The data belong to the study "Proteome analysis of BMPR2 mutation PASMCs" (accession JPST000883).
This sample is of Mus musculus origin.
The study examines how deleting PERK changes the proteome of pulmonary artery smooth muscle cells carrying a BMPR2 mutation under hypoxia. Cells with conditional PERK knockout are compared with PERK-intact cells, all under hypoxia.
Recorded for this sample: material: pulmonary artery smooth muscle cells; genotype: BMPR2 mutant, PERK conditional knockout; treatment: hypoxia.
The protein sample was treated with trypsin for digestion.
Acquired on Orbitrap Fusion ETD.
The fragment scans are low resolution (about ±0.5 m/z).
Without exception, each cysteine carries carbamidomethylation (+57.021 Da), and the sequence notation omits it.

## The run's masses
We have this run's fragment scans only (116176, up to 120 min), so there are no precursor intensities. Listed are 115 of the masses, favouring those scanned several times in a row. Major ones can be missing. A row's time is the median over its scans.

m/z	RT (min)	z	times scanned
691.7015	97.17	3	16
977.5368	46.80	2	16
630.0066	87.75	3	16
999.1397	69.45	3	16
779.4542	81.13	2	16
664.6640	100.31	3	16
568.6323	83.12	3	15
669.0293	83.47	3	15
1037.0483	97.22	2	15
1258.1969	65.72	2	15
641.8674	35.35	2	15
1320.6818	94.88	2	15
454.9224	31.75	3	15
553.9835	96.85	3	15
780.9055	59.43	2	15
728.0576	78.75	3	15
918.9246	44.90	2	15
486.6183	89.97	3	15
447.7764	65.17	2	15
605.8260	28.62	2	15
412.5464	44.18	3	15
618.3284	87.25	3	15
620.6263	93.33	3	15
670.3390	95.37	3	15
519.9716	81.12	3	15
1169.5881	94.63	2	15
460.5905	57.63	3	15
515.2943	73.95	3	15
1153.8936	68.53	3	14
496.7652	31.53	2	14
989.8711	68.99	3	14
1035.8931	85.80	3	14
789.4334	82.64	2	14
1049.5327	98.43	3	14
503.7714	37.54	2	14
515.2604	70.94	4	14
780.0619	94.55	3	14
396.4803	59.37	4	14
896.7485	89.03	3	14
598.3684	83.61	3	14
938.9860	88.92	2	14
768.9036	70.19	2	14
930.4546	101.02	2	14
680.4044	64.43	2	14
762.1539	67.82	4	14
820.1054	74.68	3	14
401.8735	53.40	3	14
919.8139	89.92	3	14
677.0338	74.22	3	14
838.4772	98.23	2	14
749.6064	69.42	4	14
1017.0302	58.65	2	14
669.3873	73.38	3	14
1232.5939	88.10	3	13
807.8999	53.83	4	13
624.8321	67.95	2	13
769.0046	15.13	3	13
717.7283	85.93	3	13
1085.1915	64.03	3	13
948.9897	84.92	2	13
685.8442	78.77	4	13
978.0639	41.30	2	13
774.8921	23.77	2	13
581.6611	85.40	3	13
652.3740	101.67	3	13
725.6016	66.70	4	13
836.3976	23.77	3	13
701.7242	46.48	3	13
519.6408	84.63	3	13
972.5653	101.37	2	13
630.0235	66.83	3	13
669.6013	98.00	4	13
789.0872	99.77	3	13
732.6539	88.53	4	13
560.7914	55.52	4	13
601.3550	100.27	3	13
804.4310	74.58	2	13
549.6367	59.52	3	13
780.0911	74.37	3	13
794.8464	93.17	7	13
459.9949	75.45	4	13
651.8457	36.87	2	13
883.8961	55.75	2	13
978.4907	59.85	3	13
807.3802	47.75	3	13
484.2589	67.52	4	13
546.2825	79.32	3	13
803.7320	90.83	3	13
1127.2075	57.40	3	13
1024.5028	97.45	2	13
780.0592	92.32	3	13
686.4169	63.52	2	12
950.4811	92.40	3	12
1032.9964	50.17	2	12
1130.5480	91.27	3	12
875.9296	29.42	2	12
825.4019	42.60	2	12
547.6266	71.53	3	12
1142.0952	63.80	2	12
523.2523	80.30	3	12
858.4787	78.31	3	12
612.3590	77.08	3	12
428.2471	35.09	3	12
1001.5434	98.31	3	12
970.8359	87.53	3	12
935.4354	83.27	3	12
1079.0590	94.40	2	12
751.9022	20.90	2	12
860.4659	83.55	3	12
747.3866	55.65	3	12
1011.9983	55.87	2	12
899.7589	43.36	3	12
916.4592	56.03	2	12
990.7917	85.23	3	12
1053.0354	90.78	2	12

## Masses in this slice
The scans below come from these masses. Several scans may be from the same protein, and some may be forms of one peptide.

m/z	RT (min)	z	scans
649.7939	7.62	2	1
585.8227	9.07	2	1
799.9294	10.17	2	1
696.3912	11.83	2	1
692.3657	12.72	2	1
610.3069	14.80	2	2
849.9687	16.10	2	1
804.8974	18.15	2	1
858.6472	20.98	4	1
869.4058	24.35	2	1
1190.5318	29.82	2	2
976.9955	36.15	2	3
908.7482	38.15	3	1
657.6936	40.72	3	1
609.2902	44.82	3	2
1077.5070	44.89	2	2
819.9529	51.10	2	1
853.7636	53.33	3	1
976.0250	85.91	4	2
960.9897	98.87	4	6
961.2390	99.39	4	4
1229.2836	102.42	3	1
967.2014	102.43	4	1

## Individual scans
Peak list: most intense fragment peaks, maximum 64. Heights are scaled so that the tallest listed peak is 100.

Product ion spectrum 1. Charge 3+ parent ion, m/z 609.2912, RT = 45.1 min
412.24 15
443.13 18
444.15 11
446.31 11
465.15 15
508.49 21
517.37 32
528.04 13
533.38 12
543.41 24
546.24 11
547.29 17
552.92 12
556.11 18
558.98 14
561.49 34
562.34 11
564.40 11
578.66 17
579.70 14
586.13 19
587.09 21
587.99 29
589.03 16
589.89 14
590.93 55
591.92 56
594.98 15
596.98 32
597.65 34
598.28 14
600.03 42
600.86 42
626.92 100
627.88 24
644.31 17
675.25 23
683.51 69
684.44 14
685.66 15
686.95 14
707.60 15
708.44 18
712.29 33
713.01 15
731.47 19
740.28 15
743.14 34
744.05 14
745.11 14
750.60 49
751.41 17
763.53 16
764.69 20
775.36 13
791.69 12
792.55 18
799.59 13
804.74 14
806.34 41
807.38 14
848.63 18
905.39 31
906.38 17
Labelled peaks: 547.29: y_4, 446.31: y_8++, 561.49: y_10++ +TE, 626.92: y_11++ +M, 683.51: y_12++ +I, 763.53: y_13++ +C, 806.34: b_8, 596.98: b_12++, 443.13: b_5-H2O, 807.38: b_8 M+1
Best candidate: EGGGCIMTESIGSKFPR
Match probability: 0.99
Protein: Disintegrin and metalloproteinase domain-containing protein 8 (Adam8, Q05910)

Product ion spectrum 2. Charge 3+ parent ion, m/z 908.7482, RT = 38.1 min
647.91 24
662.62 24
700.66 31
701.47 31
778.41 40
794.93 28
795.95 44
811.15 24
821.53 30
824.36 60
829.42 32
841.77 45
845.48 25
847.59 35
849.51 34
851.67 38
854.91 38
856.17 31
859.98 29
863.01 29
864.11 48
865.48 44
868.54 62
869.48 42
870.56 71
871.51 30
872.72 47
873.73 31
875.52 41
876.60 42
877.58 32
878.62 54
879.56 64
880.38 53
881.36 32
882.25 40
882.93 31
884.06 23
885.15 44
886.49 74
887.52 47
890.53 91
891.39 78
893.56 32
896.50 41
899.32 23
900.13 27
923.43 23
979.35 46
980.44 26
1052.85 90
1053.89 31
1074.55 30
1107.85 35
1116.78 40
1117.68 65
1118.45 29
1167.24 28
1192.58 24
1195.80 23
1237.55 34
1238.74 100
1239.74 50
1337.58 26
Labelled peaks: 841.77: y_17++, 885.15: y_18++ +S, 979.35: y_20++ +ST, 1052.85: y_21++ +F, 1238.74: y_25++ or b_25++
Best candidate: SCSGVEFSTSGSSNTDTGKVSGTLETK as its M+1 isotope
Match probability: 0.40
Also possible: SCSGVEFSTSGSSN(deam)TDTGKVSGTLETK (prob. 0.20)
Protein: Non-selective voltage-gated ion channel VDAC2 (Vdac2, Q60930), if the peptide is right

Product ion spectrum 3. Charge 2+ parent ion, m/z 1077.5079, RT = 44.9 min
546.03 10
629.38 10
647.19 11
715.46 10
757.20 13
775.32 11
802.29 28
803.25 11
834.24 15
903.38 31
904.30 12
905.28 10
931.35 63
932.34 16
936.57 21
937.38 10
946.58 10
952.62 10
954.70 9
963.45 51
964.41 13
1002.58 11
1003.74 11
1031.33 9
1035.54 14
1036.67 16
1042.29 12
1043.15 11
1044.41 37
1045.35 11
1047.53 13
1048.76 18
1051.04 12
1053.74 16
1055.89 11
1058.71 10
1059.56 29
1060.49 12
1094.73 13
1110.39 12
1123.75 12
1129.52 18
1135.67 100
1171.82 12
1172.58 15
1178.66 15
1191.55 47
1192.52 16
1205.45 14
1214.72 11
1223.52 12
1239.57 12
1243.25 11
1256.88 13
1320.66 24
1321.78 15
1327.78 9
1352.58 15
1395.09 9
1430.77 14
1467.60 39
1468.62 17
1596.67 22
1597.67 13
Labelled peaks: 802.29: y_7, 931.35: y_8 +E, 1044.41: y_9 +I, 1191.55: y_10 +F, 1320.66: y_11 +E, 1467.60: y_12 +F, 1596.67: y_13 +E, 834.24: b_7, 1110.39: b_9 +EF, 1223.52: b_10 +I, 1352.58: b_11 +E, 1205.45: b_10-H2O, 963.45: b_8 or y_16++, 803.25: y_7 M+1, 932.34: y_8 M+1, 1045.35: y_9 M+1, 1192.52: y_10 M+1, 1321.78: y_11 M+1, 1468.62: y_12 M+1, 1597.67: y_13 M+1
Best candidate: IDNSKEFEFIESQTSSHR
Match probability: 0.90
Protein: C-type lectin domain family 7 member A (Clec7a, Q6QLQ4)

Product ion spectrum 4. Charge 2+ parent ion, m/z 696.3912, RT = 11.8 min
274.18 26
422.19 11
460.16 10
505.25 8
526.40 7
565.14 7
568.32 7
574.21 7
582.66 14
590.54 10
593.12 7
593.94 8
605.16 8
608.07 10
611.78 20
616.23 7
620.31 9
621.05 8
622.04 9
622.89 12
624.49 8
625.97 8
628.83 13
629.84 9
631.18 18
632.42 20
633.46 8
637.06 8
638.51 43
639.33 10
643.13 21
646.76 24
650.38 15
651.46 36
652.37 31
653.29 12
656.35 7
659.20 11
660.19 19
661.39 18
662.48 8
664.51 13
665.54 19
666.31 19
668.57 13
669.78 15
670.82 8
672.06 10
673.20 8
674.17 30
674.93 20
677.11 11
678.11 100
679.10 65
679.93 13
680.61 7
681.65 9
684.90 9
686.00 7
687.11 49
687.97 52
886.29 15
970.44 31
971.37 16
Labelled peaks: 460.16: y_4, 970.44: y_9, 632.42: y_12++ +GVH, 422.19: b_4, 687.11: parent-H2O++, 971.37: y_9 M+1
Best candidate: KGVHPGKLDVEGR
Match probability: 0.90
Protein: Uveal autoantigen with coiled-coil domains and ankyrin repeats (Uaca, Q8CGB3)

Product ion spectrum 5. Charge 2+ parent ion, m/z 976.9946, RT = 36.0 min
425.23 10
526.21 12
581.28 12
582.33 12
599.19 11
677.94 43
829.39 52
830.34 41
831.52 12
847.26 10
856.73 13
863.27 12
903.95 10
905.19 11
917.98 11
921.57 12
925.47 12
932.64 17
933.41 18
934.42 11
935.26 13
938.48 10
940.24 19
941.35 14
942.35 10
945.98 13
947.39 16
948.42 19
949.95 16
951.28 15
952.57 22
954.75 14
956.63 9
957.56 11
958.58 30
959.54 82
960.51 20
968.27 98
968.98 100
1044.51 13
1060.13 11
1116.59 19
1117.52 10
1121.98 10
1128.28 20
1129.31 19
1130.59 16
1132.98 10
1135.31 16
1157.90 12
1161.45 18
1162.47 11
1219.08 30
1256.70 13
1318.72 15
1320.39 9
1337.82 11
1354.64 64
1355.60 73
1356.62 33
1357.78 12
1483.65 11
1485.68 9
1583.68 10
Labelled peaks: 829.39: y_7, 958.58: y_8 +E, 1354.64: y_12, 677.94: y_12++, 1483.65: y_13 +E, 856.73: y_15++ +EV, 599.19: b_5, 581.28: b_5-H2O, 903.95: b_16++ or y_16-H2O++, 968.27: parent-H2O++
Best candidate: QLEVEPEGLEPEAEKQK
Match probability: 0.90
Protein: Lon protease homolog, mitochondrial (Lonp1, Q8CGK3)

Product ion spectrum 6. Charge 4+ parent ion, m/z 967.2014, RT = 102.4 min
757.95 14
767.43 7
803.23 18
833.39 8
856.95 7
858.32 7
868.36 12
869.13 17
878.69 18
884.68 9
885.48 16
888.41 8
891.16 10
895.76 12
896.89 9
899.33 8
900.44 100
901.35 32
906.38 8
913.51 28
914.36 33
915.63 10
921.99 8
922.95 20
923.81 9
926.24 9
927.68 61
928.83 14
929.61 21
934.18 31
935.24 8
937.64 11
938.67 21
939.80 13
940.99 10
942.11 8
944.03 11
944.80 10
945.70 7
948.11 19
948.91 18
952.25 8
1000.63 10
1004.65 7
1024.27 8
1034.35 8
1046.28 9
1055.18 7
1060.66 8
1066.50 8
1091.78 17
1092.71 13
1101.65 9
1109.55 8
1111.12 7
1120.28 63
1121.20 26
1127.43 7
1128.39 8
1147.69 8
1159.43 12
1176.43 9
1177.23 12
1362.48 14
Labelled peaks: 767.43: y_13++, 934.18: y_16++ +MMA, 1034.35: y_18++ +EA, 1091.78: y_19++ +D, 1120.28: y_20++ +G, 1127.43: b_12, 900.44: b_18++, 1000.63: b_20++ +EA, 1111.12: y_20-H2O++
Best candidate: AGNALGGVDNEEEEELGDEAMMALDQNLASLFKEQK
Match probability: 0.90
Protein: Myb-binding protein 1A (Mybbp1a, Q7TPV4)

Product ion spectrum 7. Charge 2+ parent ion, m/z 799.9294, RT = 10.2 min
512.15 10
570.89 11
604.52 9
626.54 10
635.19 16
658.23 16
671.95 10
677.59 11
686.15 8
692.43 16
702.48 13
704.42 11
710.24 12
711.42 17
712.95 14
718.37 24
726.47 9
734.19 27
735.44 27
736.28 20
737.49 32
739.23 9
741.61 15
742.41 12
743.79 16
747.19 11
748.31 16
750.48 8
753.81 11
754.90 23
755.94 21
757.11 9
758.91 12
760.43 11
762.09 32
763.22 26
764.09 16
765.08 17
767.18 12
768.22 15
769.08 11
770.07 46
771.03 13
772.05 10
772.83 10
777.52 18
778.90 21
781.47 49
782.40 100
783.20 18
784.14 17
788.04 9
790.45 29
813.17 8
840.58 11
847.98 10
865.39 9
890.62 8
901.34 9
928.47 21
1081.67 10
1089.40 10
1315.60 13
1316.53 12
Labelled peaks: 692.43: y_12++, 1089.40: b_10, 1315.60: b_12 +LL, 1316.53: b_12 M+1
Best candidate: SKGSTKQEQDLLHK
Match probability: 0.90
Protein: Myb-binding protein 1A (Mybbp1a, Q7TPV4)

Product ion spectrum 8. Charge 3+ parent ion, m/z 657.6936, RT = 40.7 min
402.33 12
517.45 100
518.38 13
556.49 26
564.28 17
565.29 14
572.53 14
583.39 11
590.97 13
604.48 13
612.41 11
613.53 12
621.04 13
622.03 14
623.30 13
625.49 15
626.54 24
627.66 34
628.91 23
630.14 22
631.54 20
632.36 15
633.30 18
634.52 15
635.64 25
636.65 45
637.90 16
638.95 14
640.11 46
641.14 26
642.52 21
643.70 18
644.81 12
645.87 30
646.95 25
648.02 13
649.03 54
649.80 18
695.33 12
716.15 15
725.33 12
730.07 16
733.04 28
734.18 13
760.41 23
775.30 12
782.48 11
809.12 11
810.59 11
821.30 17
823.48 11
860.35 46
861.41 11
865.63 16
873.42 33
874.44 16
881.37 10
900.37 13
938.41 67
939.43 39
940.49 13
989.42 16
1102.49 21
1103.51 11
Labelled peaks: 821.30: y_6, 517.45: y_8++ +PD, 823.48: b_7, 938.41: b_8 +D, 640.11: b_11++ +PDE, 564.28: y_4 or b_5-H2O, 695.33: b_6 or y_11++, 939.43: b_8 M+1
Best candidate: RPQVTLQDPDEKYLLR
Match probability: 0.90
Protein: NADH-cytochrome b5 reductase 1 (Cyb5r1, Q9DB73)

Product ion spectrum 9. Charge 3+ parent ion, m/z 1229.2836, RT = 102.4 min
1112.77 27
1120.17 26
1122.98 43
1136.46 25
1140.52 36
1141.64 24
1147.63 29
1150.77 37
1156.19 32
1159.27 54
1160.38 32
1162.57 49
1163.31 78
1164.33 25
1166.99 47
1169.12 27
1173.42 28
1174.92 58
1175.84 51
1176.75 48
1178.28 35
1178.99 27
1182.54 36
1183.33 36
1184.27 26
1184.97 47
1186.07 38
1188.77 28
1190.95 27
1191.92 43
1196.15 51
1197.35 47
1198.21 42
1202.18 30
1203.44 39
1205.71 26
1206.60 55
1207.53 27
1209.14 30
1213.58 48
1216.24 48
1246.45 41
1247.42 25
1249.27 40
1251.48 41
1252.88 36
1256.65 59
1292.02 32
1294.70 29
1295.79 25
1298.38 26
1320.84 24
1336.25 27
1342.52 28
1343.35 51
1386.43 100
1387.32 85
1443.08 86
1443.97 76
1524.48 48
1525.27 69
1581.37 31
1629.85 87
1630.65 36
Labelled peaks: 1173.42: y_10, 1120.17: y_20++, 1342.52: y_25++, 1386.43: y_26++ +S, 1443.08: y_27++ +L, 1524.48: y_28++ +Y, 1136.46: b_22++, 1256.65: b_24++ +LQ
Best candidate: VVDNPIYLSDMGAALTGAESHELQDVLEETNILK as its M+1 isotope
Match probability: 0.50
Also possible: VVDNPIYLSDMGAALTGAESHELQDVLEETN(deam)ILK (prob. 0.05)
Protein: Lon protease homolog, mitochondrial (Lonp1, Q8CGK3), if the peptide is right

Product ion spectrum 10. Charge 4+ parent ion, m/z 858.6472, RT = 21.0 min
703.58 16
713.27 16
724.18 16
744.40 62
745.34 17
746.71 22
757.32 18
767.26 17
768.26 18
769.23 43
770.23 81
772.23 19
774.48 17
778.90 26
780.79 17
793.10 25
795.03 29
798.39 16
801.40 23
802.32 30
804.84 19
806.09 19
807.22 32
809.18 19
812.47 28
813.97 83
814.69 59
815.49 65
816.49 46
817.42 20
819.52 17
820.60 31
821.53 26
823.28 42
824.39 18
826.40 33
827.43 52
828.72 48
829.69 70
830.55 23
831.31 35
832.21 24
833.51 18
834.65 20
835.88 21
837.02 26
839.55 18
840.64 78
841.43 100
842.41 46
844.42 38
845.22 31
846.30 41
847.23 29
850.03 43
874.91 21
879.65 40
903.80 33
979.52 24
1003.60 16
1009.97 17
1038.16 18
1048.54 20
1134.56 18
Labelled peaks: 724.18: y_8, 1134.56: y_24++
Best candidate: IQAAASPPANATAASDTNAGDRGQTNNAASASASNST
Match probability: 0.60
Protein: Glycogen synthase kinase-3 beta (Gsk3b, Q9WV60), if the peptide is right

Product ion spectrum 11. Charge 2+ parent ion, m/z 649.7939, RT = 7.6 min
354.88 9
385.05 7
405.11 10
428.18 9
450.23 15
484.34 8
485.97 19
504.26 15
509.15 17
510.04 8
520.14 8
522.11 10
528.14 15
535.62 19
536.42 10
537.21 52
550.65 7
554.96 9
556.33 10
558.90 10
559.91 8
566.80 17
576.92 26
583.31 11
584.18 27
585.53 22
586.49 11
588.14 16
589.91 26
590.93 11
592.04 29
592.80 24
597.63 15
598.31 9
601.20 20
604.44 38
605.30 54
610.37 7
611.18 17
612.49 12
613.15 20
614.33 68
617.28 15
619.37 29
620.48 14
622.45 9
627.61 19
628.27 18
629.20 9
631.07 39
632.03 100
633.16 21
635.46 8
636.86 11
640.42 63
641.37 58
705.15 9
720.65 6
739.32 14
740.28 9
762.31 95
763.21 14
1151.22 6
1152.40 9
Labelled peaks: 762.31: y_7, 450.23: y_8++ +H, 537.21: b_5, 705.15: b_7 +PA, 1152.40: b_11, 520.14: b_5-NH3, 617.28: b_6-NH3, 509.15: a_5, 640.42: parent-H2O++, 763.21: y_7 M+1
Best candidate: DINGHPASECAK
Match probability: 0.99
Protein: A disintegrin and metalloproteinase with thrombospondin motifs 1 (Adamts1, P97857)

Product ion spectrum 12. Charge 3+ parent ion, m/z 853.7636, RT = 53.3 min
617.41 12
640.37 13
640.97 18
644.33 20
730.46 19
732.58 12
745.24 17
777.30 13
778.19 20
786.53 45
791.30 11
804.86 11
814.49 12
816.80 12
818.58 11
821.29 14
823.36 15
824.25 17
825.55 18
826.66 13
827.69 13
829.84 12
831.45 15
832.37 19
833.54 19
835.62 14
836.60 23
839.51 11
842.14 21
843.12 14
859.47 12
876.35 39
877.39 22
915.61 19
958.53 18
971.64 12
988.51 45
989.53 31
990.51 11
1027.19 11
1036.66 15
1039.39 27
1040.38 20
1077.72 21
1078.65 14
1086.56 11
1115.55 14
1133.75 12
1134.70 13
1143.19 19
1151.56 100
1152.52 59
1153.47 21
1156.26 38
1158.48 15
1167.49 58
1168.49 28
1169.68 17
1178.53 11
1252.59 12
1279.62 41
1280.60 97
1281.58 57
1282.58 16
Labelled peaks: 617.41: y_6, 730.46: y_7 +L, 859.47: y_8 +E, 988.51: y_9 +E, 1151.56: y_10 +Y, 1279.62: y_11 +K, 640.37: y_11++, 958.53: y_16++, 1158.48: y_20++, 644.33: b_6, 745.24: b_7 +T, 876.35: b_8 +M, 1039.39: b_9 +Y, 1167.49: b_10 +Q, 1280.60: b_11 +I, 786.53: b_13++ +KY, 915.61: b_15++ +EE, 1086.56: b_18++ +LQT, 1143.19: b_19++ +L, 1178.53: b_20++ +A, 877.39: b_8 M+1, 989.53: y_9 M+1, 1040.38: b_9 M+1, 1152.52: y_10 M+1, 1168.49: b_10 M+1, 1281.58: b_11 M+1
Best candidate: SRAEAETMYQIKYEELQTLAGK
Match probability: 0.99
Protein: Keratin, type II cytoskeletal 8 (Krt8, P11679) (or a close relative)

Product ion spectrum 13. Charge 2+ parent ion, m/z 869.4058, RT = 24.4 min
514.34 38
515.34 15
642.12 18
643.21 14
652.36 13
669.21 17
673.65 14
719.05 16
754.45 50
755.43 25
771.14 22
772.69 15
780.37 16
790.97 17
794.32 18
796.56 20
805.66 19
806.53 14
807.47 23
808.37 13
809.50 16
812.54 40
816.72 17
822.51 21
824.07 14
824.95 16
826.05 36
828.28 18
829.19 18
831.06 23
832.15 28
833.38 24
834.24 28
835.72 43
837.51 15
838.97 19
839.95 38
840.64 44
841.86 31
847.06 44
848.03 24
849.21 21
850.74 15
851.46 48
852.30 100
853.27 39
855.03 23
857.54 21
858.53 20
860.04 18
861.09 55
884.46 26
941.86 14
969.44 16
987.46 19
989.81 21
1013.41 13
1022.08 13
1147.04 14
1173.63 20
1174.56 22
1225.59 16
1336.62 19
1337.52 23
Labelled peaks: 514.34: y_4, 884.46: y_8, 1013.41: y_9 +E, 1173.63: y_10 +C, 1336.62: y_11 +Y, 809.50: y_7-H2O, 515.34: y_4 M+1
Best candidate: CGALYCEGGQKPLER
Match probability: 0.90
Protein: Disintegrin and metalloproteinase domain-containing protein 8 (Adam8, Q05910)

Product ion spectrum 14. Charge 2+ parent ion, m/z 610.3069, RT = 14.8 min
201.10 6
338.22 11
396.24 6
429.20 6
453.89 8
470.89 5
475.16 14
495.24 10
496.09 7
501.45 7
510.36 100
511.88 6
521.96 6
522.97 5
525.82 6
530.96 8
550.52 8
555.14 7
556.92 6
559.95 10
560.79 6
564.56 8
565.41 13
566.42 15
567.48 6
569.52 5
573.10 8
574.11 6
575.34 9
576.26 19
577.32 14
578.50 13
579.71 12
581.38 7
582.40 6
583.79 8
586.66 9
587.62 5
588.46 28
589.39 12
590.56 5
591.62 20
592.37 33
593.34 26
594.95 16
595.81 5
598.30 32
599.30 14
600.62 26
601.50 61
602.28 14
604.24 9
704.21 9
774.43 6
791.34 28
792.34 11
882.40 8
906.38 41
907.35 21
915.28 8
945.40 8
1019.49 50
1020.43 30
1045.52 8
Labelled peaks: 338.22: y_2 +YR, 475.16: y_3 +H, 576.26: y_4 +T, 704.21: y_5 +Q, 791.34: y_6 +S, 396.24: y_6++, 906.38: y_7 +D, 453.89: y_7++, 1019.49: y_8 +I, 510.36: y_8++, 559.95: y_9++ +V, 201.10: b_2 +TV, 429.20: b_4 +ID, 882.40: b_8, 1045.52: b_9 +Y, 601.50: parent-H2O++, 792.34: y_6 M+1, 907.35: y_7 M+1, 1020.43: y_8 M+1
Best candidate: TVIDSQTHYR
Match probability: 0.99
Protein: Transmembrane emp24 domain-containing protein 3 (Tmed3, Q78IS1)

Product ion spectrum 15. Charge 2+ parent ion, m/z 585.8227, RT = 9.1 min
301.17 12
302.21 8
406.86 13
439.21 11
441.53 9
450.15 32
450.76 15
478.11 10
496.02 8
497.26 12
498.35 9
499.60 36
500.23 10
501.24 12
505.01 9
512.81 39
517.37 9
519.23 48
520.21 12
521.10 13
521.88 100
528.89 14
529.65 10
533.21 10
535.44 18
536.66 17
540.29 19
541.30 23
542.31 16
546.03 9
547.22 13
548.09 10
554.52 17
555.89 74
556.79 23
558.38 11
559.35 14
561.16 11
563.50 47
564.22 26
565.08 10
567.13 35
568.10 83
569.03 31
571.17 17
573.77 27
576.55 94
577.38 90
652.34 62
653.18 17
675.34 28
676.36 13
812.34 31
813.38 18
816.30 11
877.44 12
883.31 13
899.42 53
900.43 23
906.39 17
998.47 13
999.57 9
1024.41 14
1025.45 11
Labelled peaks: 519.23: y_5, 675.34: y_6 +R, 812.34: y_7 +H, 406.86: y_7++, 899.42: y_8 +S, 450.15: y_8++, 998.47: y_9 +V, 499.60: y_9++, 535.44: y_10++ +A, 652.34: b_6, 877.44: b_9 +PGA, 1024.41: b_10 +F, 512.81: b_10++, 478.11: b_5-H2O, 576.55: parent-H2O++, 520.21: y_5 M+1, 653.18: b_6 M+1, 676.36: y_6 M+1, 813.38: y_7 M+1, 900.43: y_8 M+1, 999.57: y_9 M+1, 1025.45: b_10 M+1
Best candidate: TAVSHRPGAFK
Match probability: 0.99
Protein: Myeloid-derived growth factor (Mydgf, Q9CPT4)

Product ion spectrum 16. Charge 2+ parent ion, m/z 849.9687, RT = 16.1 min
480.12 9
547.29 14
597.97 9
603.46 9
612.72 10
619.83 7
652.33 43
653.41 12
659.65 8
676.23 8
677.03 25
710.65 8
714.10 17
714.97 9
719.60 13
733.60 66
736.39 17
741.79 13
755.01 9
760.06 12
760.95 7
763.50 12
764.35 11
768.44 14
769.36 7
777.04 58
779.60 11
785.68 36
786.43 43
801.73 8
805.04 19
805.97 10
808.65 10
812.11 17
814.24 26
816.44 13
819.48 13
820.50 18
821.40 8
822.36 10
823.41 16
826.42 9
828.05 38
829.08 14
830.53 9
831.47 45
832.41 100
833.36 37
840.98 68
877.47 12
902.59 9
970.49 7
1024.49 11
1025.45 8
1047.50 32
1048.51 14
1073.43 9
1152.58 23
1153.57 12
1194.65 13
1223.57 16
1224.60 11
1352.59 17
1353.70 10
Compared with scan 15, this peptide measures about 528.29 Da heavier. Recurring here: that scan's b_6, b_9 and b_10. Shifted by that mass, divided by the ion's charge: that scan's b_10++ to 777.04 (b_15++ here), y_5 to 1047.50 (y_10 here).
Labelled peaks: 547.29: y_5, 822.36: y_7 +FK, 1047.50: y_10 +PGA, 652.33: b_6, 877.47: b_9 +PGA, 1024.49: b_10 +F, 1152.58: b_11 +K, 1223.57: b_12 +A, 1352.59: b_13 +E, 733.60: b_14++ +L, 777.04: b_15++ +S, 840.98: parent-H2O++, 653.41: b_6 M+1, 1025.45: b_10 M+1, 1048.51: y_10 M+1, 1153.57: b_11 M+1, 1224.60: b_12 M+1, 1353.70: b_13 M+1
Best candidate: TAVSHRPGAFKAELSK
Match probability: 0.99
Protein: Myeloid-derived growth factor (Mydgf, Q9CPT4)

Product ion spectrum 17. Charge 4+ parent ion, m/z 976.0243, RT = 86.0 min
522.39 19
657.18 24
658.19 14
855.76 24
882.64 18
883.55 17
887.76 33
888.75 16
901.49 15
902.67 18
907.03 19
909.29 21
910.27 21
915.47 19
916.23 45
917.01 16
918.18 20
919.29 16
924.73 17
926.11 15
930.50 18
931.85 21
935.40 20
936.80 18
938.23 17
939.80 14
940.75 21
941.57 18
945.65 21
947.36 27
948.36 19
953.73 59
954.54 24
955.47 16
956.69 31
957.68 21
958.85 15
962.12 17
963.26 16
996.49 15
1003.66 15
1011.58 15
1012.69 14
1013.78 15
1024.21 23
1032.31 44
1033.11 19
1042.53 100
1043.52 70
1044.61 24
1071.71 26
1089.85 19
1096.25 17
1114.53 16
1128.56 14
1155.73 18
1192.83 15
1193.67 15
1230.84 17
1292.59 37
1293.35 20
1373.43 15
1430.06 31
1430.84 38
Labelled peaks: 945.65: y_9, 1042.53: y_10 +P, 1155.73: y_11 +I, 1011.58: y_19++, 1032.31: b_23++, 1373.43: b_29++, 1430.06: b_30++ +I, 887.76: b_20-H2O++, 1230.84: b_27++ or y_38+++, 1043.52: y_10 M+1
Best candidate: LPAVGGNEGVGQVIAVGSSVSALKPGDWVIPANAGLGTWR as its M+1 isotope
Match probability: 0.20
Also possible: LPAVGGN(deam)EGVGQVIAVGSSVSALKPGDWVIPANAGLGTWR (prob. 0.10)
Protein: Enoyl-[acyl-carrier-protein] reductase, mitochondrial (Mecr, Q9DCS3), if the peptide is right

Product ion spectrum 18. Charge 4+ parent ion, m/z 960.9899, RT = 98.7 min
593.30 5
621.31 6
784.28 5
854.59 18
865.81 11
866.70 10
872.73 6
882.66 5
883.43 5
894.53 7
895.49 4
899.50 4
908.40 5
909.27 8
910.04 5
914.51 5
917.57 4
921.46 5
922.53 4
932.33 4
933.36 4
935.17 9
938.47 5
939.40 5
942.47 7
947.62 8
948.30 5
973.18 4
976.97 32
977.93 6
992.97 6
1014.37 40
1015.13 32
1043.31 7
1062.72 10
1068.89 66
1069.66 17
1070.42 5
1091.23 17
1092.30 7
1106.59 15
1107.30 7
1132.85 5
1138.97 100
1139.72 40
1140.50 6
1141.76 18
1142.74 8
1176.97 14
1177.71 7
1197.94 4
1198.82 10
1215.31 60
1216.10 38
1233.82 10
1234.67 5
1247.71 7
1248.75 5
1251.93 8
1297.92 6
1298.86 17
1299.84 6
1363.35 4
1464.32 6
Labelled peaks: 1091.23: y_19++, 1141.76: y_20++ +T, 1233.82: y_22++ +AL, 1297.92: y_24++ +GA, 865.81: y_24+++, 1363.35: y_25++ +M, 909.27: y_25+++, 947.62: y_26+++ +D, 1464.32: y_27++ +S, 976.97: y_27+++, 1014.37: y_28+++ +L, 1068.89: y_29+++ +Y, 1106.59: y_30+++ +I, 1138.97: y_31+++ +P, 1176.97: y_32+++ +N, 1215.31: y_33+++ +D, 914.51: b_8, 621.31: b_6-NH3, 1062.72: y_18++ or b_21-H2O++
Best candidate: VVDNPIYLSDMGAALTGAESHELQDVLEETNILKR
Match probability: 0.90
Protein: Lon protease homolog, mitochondrial (Lonp1, Q8CGK3)

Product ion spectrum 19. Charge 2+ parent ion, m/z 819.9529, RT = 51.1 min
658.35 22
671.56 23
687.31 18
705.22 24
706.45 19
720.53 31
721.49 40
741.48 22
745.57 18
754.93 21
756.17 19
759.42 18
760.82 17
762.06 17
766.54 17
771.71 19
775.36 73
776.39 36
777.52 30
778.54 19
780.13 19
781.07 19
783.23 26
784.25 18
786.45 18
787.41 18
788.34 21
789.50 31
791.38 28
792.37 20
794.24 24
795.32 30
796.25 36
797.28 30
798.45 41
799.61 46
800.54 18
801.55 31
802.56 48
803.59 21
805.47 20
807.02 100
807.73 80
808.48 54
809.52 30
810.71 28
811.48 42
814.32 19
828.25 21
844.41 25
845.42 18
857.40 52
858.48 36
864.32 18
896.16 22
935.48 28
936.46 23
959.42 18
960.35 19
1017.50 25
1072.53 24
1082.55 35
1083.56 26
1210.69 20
Labelled peaks: 864.32: y_7, 935.48: y_8 +A, 1082.55: y_9 +F, 1210.69: y_10 +K, 775.36: b_7, 759.42: y_6-H2O, 687.31: b_6-NH3, 844.41: b_8-H2O, 776.39: b_7 M+1, 1083.56: y_9 M+1
Best candidate: SLNNKFASFIDKVR
Match probability: 0.90
Protein: Keratin, type II cytoskeletal 8 (Krt8, P11679) (or a close relative)

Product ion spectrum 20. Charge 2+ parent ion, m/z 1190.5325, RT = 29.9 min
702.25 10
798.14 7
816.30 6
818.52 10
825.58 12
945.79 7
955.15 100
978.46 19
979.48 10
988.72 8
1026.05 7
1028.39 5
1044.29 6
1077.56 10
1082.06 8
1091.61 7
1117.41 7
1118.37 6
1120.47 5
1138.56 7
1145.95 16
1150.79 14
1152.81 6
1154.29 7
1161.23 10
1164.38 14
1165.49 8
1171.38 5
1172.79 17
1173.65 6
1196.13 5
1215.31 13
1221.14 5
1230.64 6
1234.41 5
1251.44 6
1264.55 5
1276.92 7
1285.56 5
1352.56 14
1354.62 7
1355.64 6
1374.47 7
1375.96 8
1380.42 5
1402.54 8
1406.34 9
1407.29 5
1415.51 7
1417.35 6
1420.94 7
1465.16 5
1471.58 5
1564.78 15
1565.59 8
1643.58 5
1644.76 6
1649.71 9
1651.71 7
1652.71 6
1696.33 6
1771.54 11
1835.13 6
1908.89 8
Labelled peaks: 818.52: y_7, 978.46: y_8 +C, 1077.56: y_9 +V, 1164.38: y_10 +S, 1352.56: y_12 +ST, 1564.78: y_14 +PD, 1651.71: y_15 +S, 1908.89: y_17 +PC, 955.15: y_17++, 1091.61: y_20++ +DGT, 816.30: b_8, 1028.39: b_10 +PD, 1402.54: b_14, 702.25: y_6-NH3, 1285.56: b_13-H2O, 1643.58: b_16-H2O, 979.48: y_8 M+1, 1165.49: y_10 M+1, 1565.59: y_14 M+1, 1652.71: y_15 M+1
Best candidate: VVDGTPCSPDSTSVCVQGQCVK
Match probability: 0.90
Protein: A disintegrin and metalloproteinase with thrombospondin motifs 1 (Adamts1, P97857)

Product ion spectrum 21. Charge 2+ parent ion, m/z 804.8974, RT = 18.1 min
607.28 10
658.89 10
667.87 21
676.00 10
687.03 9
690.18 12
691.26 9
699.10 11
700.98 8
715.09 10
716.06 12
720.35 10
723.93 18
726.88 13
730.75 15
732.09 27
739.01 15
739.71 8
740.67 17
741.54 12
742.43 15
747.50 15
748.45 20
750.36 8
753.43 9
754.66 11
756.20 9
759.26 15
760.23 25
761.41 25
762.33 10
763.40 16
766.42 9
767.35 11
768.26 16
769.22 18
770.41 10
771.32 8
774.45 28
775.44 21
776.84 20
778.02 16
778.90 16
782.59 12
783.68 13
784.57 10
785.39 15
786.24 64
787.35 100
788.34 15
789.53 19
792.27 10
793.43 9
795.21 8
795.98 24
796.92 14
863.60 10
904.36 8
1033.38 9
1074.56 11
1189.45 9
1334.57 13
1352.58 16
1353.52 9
Labelled peaks: 1074.56: y_9, 1189.45: y_10 +D, 1352.58: y_11 +Y, 769.22: b_6, 1033.38: b_8 +TY, 795.98: parent-H2O++, 770.41: b_6 M+1, 1353.52: y_11 M+1
Best candidate: KQYDSFTYKTEAK
Match probability: 0.90
Protein: Transmembrane emp24 domain-containing protein 3 (Tmed3, Q78IS1)

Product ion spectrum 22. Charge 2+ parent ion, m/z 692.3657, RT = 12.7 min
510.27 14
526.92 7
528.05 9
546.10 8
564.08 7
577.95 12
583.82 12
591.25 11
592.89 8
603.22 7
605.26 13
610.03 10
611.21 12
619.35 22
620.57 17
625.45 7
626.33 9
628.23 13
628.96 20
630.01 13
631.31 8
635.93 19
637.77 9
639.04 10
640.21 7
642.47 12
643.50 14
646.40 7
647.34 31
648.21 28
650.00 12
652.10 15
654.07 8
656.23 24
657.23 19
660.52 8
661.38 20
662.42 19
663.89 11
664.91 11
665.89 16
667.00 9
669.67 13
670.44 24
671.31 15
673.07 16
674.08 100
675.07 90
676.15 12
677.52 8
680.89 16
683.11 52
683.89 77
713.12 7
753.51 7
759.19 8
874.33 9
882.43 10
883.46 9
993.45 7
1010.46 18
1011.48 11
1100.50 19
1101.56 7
Labelled peaks: 510.27: y_4, 625.45: y_5 +D, 753.51: y_6 +Q, 882.43: y_7 +E, 1010.46: y_8 +Q, 663.89: y_11++ +STK, 631.31: b_6, 759.19: b_7 +Q, 874.33: b_8 +D, 1100.50: b_10 +LL, 993.45: y_8-NH3, 603.22: a_6, 683.11: parent-H2O++, 1011.48: y_8 M+1, 1101.56: b_10 M+1
Best candidate: GSTKQEQDLLHK
Match probability: 0.99
Protein: Myb-binding protein 1A (Mybbp1a, Q7TPV4)

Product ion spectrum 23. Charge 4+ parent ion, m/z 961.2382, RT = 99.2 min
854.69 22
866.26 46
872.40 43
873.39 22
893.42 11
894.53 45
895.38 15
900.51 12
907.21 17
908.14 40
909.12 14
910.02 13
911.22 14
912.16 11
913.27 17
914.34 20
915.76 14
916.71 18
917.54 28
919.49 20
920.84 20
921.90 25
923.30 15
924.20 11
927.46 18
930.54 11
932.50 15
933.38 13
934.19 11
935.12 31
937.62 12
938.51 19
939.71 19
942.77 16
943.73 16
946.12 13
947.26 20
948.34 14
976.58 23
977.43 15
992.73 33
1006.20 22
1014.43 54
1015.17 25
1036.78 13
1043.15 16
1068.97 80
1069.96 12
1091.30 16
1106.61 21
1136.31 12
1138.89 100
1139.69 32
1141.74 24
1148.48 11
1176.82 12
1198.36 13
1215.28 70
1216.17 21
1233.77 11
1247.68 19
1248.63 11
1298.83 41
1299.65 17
Labelled peaks: 1091.30: y_19++, 1141.74: y_20++ +T, 1198.36: y_21++ +L, 1233.77: y_22++ +A, 1014.43: y_28+++, 1138.89: y_31+++ +PIY, 1215.28: y_33+++ +DN, 1136.31: b_22++
Best candidate: VVDNPIYLSDMGAALTGAESHELQDVLEETNILKR as its M+1 isotope
Match probability: 0.65
Also possible: VVDN(deam)PIYLSDMGAALTGAESHELQDVLEETNILKR (prob. 0.15)
Protein: Lon protease homolog, mitochondrial (Lonp1, Q8CGK3), if the peptide is right

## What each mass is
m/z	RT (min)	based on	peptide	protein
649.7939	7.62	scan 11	DINGHPASECAK	Adamts1
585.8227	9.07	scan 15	TAVSHRPGAFK	Mydgf
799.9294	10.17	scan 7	SKGSTKQEQDLLHK	Mybbp1a
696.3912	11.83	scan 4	KGVHPGKLDVEGR	Uaca
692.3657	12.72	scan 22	GSTKQEQDLLHK	Mybbp1a
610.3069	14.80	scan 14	TVIDSQTHYR	Tmed3
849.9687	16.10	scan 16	TAVSHRPGAFKAELSK	Mydgf
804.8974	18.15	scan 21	KQYDSFTYKTEAK	Tmed3
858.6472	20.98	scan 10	IQAAASPPANATAASDTNAGDRGQTNNAASASASNST (uncertain)	Gsk3b, if the peptide is right
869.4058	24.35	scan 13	CGALYCEGGQKPLER	Adam8
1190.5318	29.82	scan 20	VVDGTPCSPDSTSVCVQGQCVK	Adamts1
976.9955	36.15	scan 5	QLEVEPEGLEPEAEKQK	Lonp1
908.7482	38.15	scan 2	SCSGVEFSTSGSSNTDTGKVSGTLETK as its M+1 isotope (only a guess)	Vdac2, if the peptide is right
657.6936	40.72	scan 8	RPQVTLQDPDEKYLLR	Cyb5r1
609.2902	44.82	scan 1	EGGGCIMTESIGSKFPR	Adam8
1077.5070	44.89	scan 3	IDNSKEFEFIESQTSSHR	Clec7a
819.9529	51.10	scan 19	SLNNKFASFIDKVR	Krt8 (or a close relative)
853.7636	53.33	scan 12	SRAEAETMYQIKYEELQTLAGK	Krt8 (or a close relative)
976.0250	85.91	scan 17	LPAVGGNEGVGQVIAVGSSVSALKPGDWVIPANAGLGTWR as its M+1 isotope (only a guess)	Mecr, if the peptide is right
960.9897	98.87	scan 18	VVDNPIYLSDMGAALTGAESHELQDVLEETNILKR	Lonp1
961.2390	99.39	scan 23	VVDNPIYLSDMGAALTGAESHELQDVLEETNILKR as its M+1 isotope (uncertain)	Lonp1, if the peptide is right
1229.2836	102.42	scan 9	VVDNPIYLSDMGAALTGAESHELQDVLEETNILK as its M+1 isotope (uncertain)	Lonp1, if the peptide is right
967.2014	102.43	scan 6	AGNALGGVDNEEEEELGDEAMMALDQNLASLFKEQK	Mybbp1a

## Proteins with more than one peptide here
- Scans 1 and 13: 2 peptides of Disintegrin and metalloproteinase domain-containing protein 8 (Adam8, Q05910). These scans cover residues 353-369 and 546-560 of its 826 residues.
- Scans 5 and 18: 2 peptides of Lon protease homolog, mitochondrial (Lonp1, Q8CGK3). These scans cover residues 207-223 and 313-347 of its 949 residues. Scans 9 and 23 may belong here too.
- Scans 6, 7 and 22: 3 peptides of Myb-binding protein 1A (Mybbp1a, Q7TPV4). These scans cover residues 765-800 and 861-874 of its 1344 residues.
- Scans 11 and 20: 2 peptides of A disintegrin and metalloproteinase with thrombospondin motifs 1 (Adamts1, P97857). These scans cover residues 678-699 and 884-895 of its 968 residues.
- Scans 12 and 19: 2 peptides of Keratin, type II cytoskeletal 8 (Krt8, P11679). These scans cover residues 103-116 and 280-301 of its 490 residues.
- Scans 14 and 21: 2 peptides of Transmembrane emp24 domain-containing protein 3 (Tmed3, Q78IS1). These scans cover residues 87-99 and 157-166 of its 221 residues.
- Scans 15 and 16: 2 peptides of Myeloid-derived growth factor (Mydgf, Q9CPT4). These scans cover residues 139-154 of its 166 residues.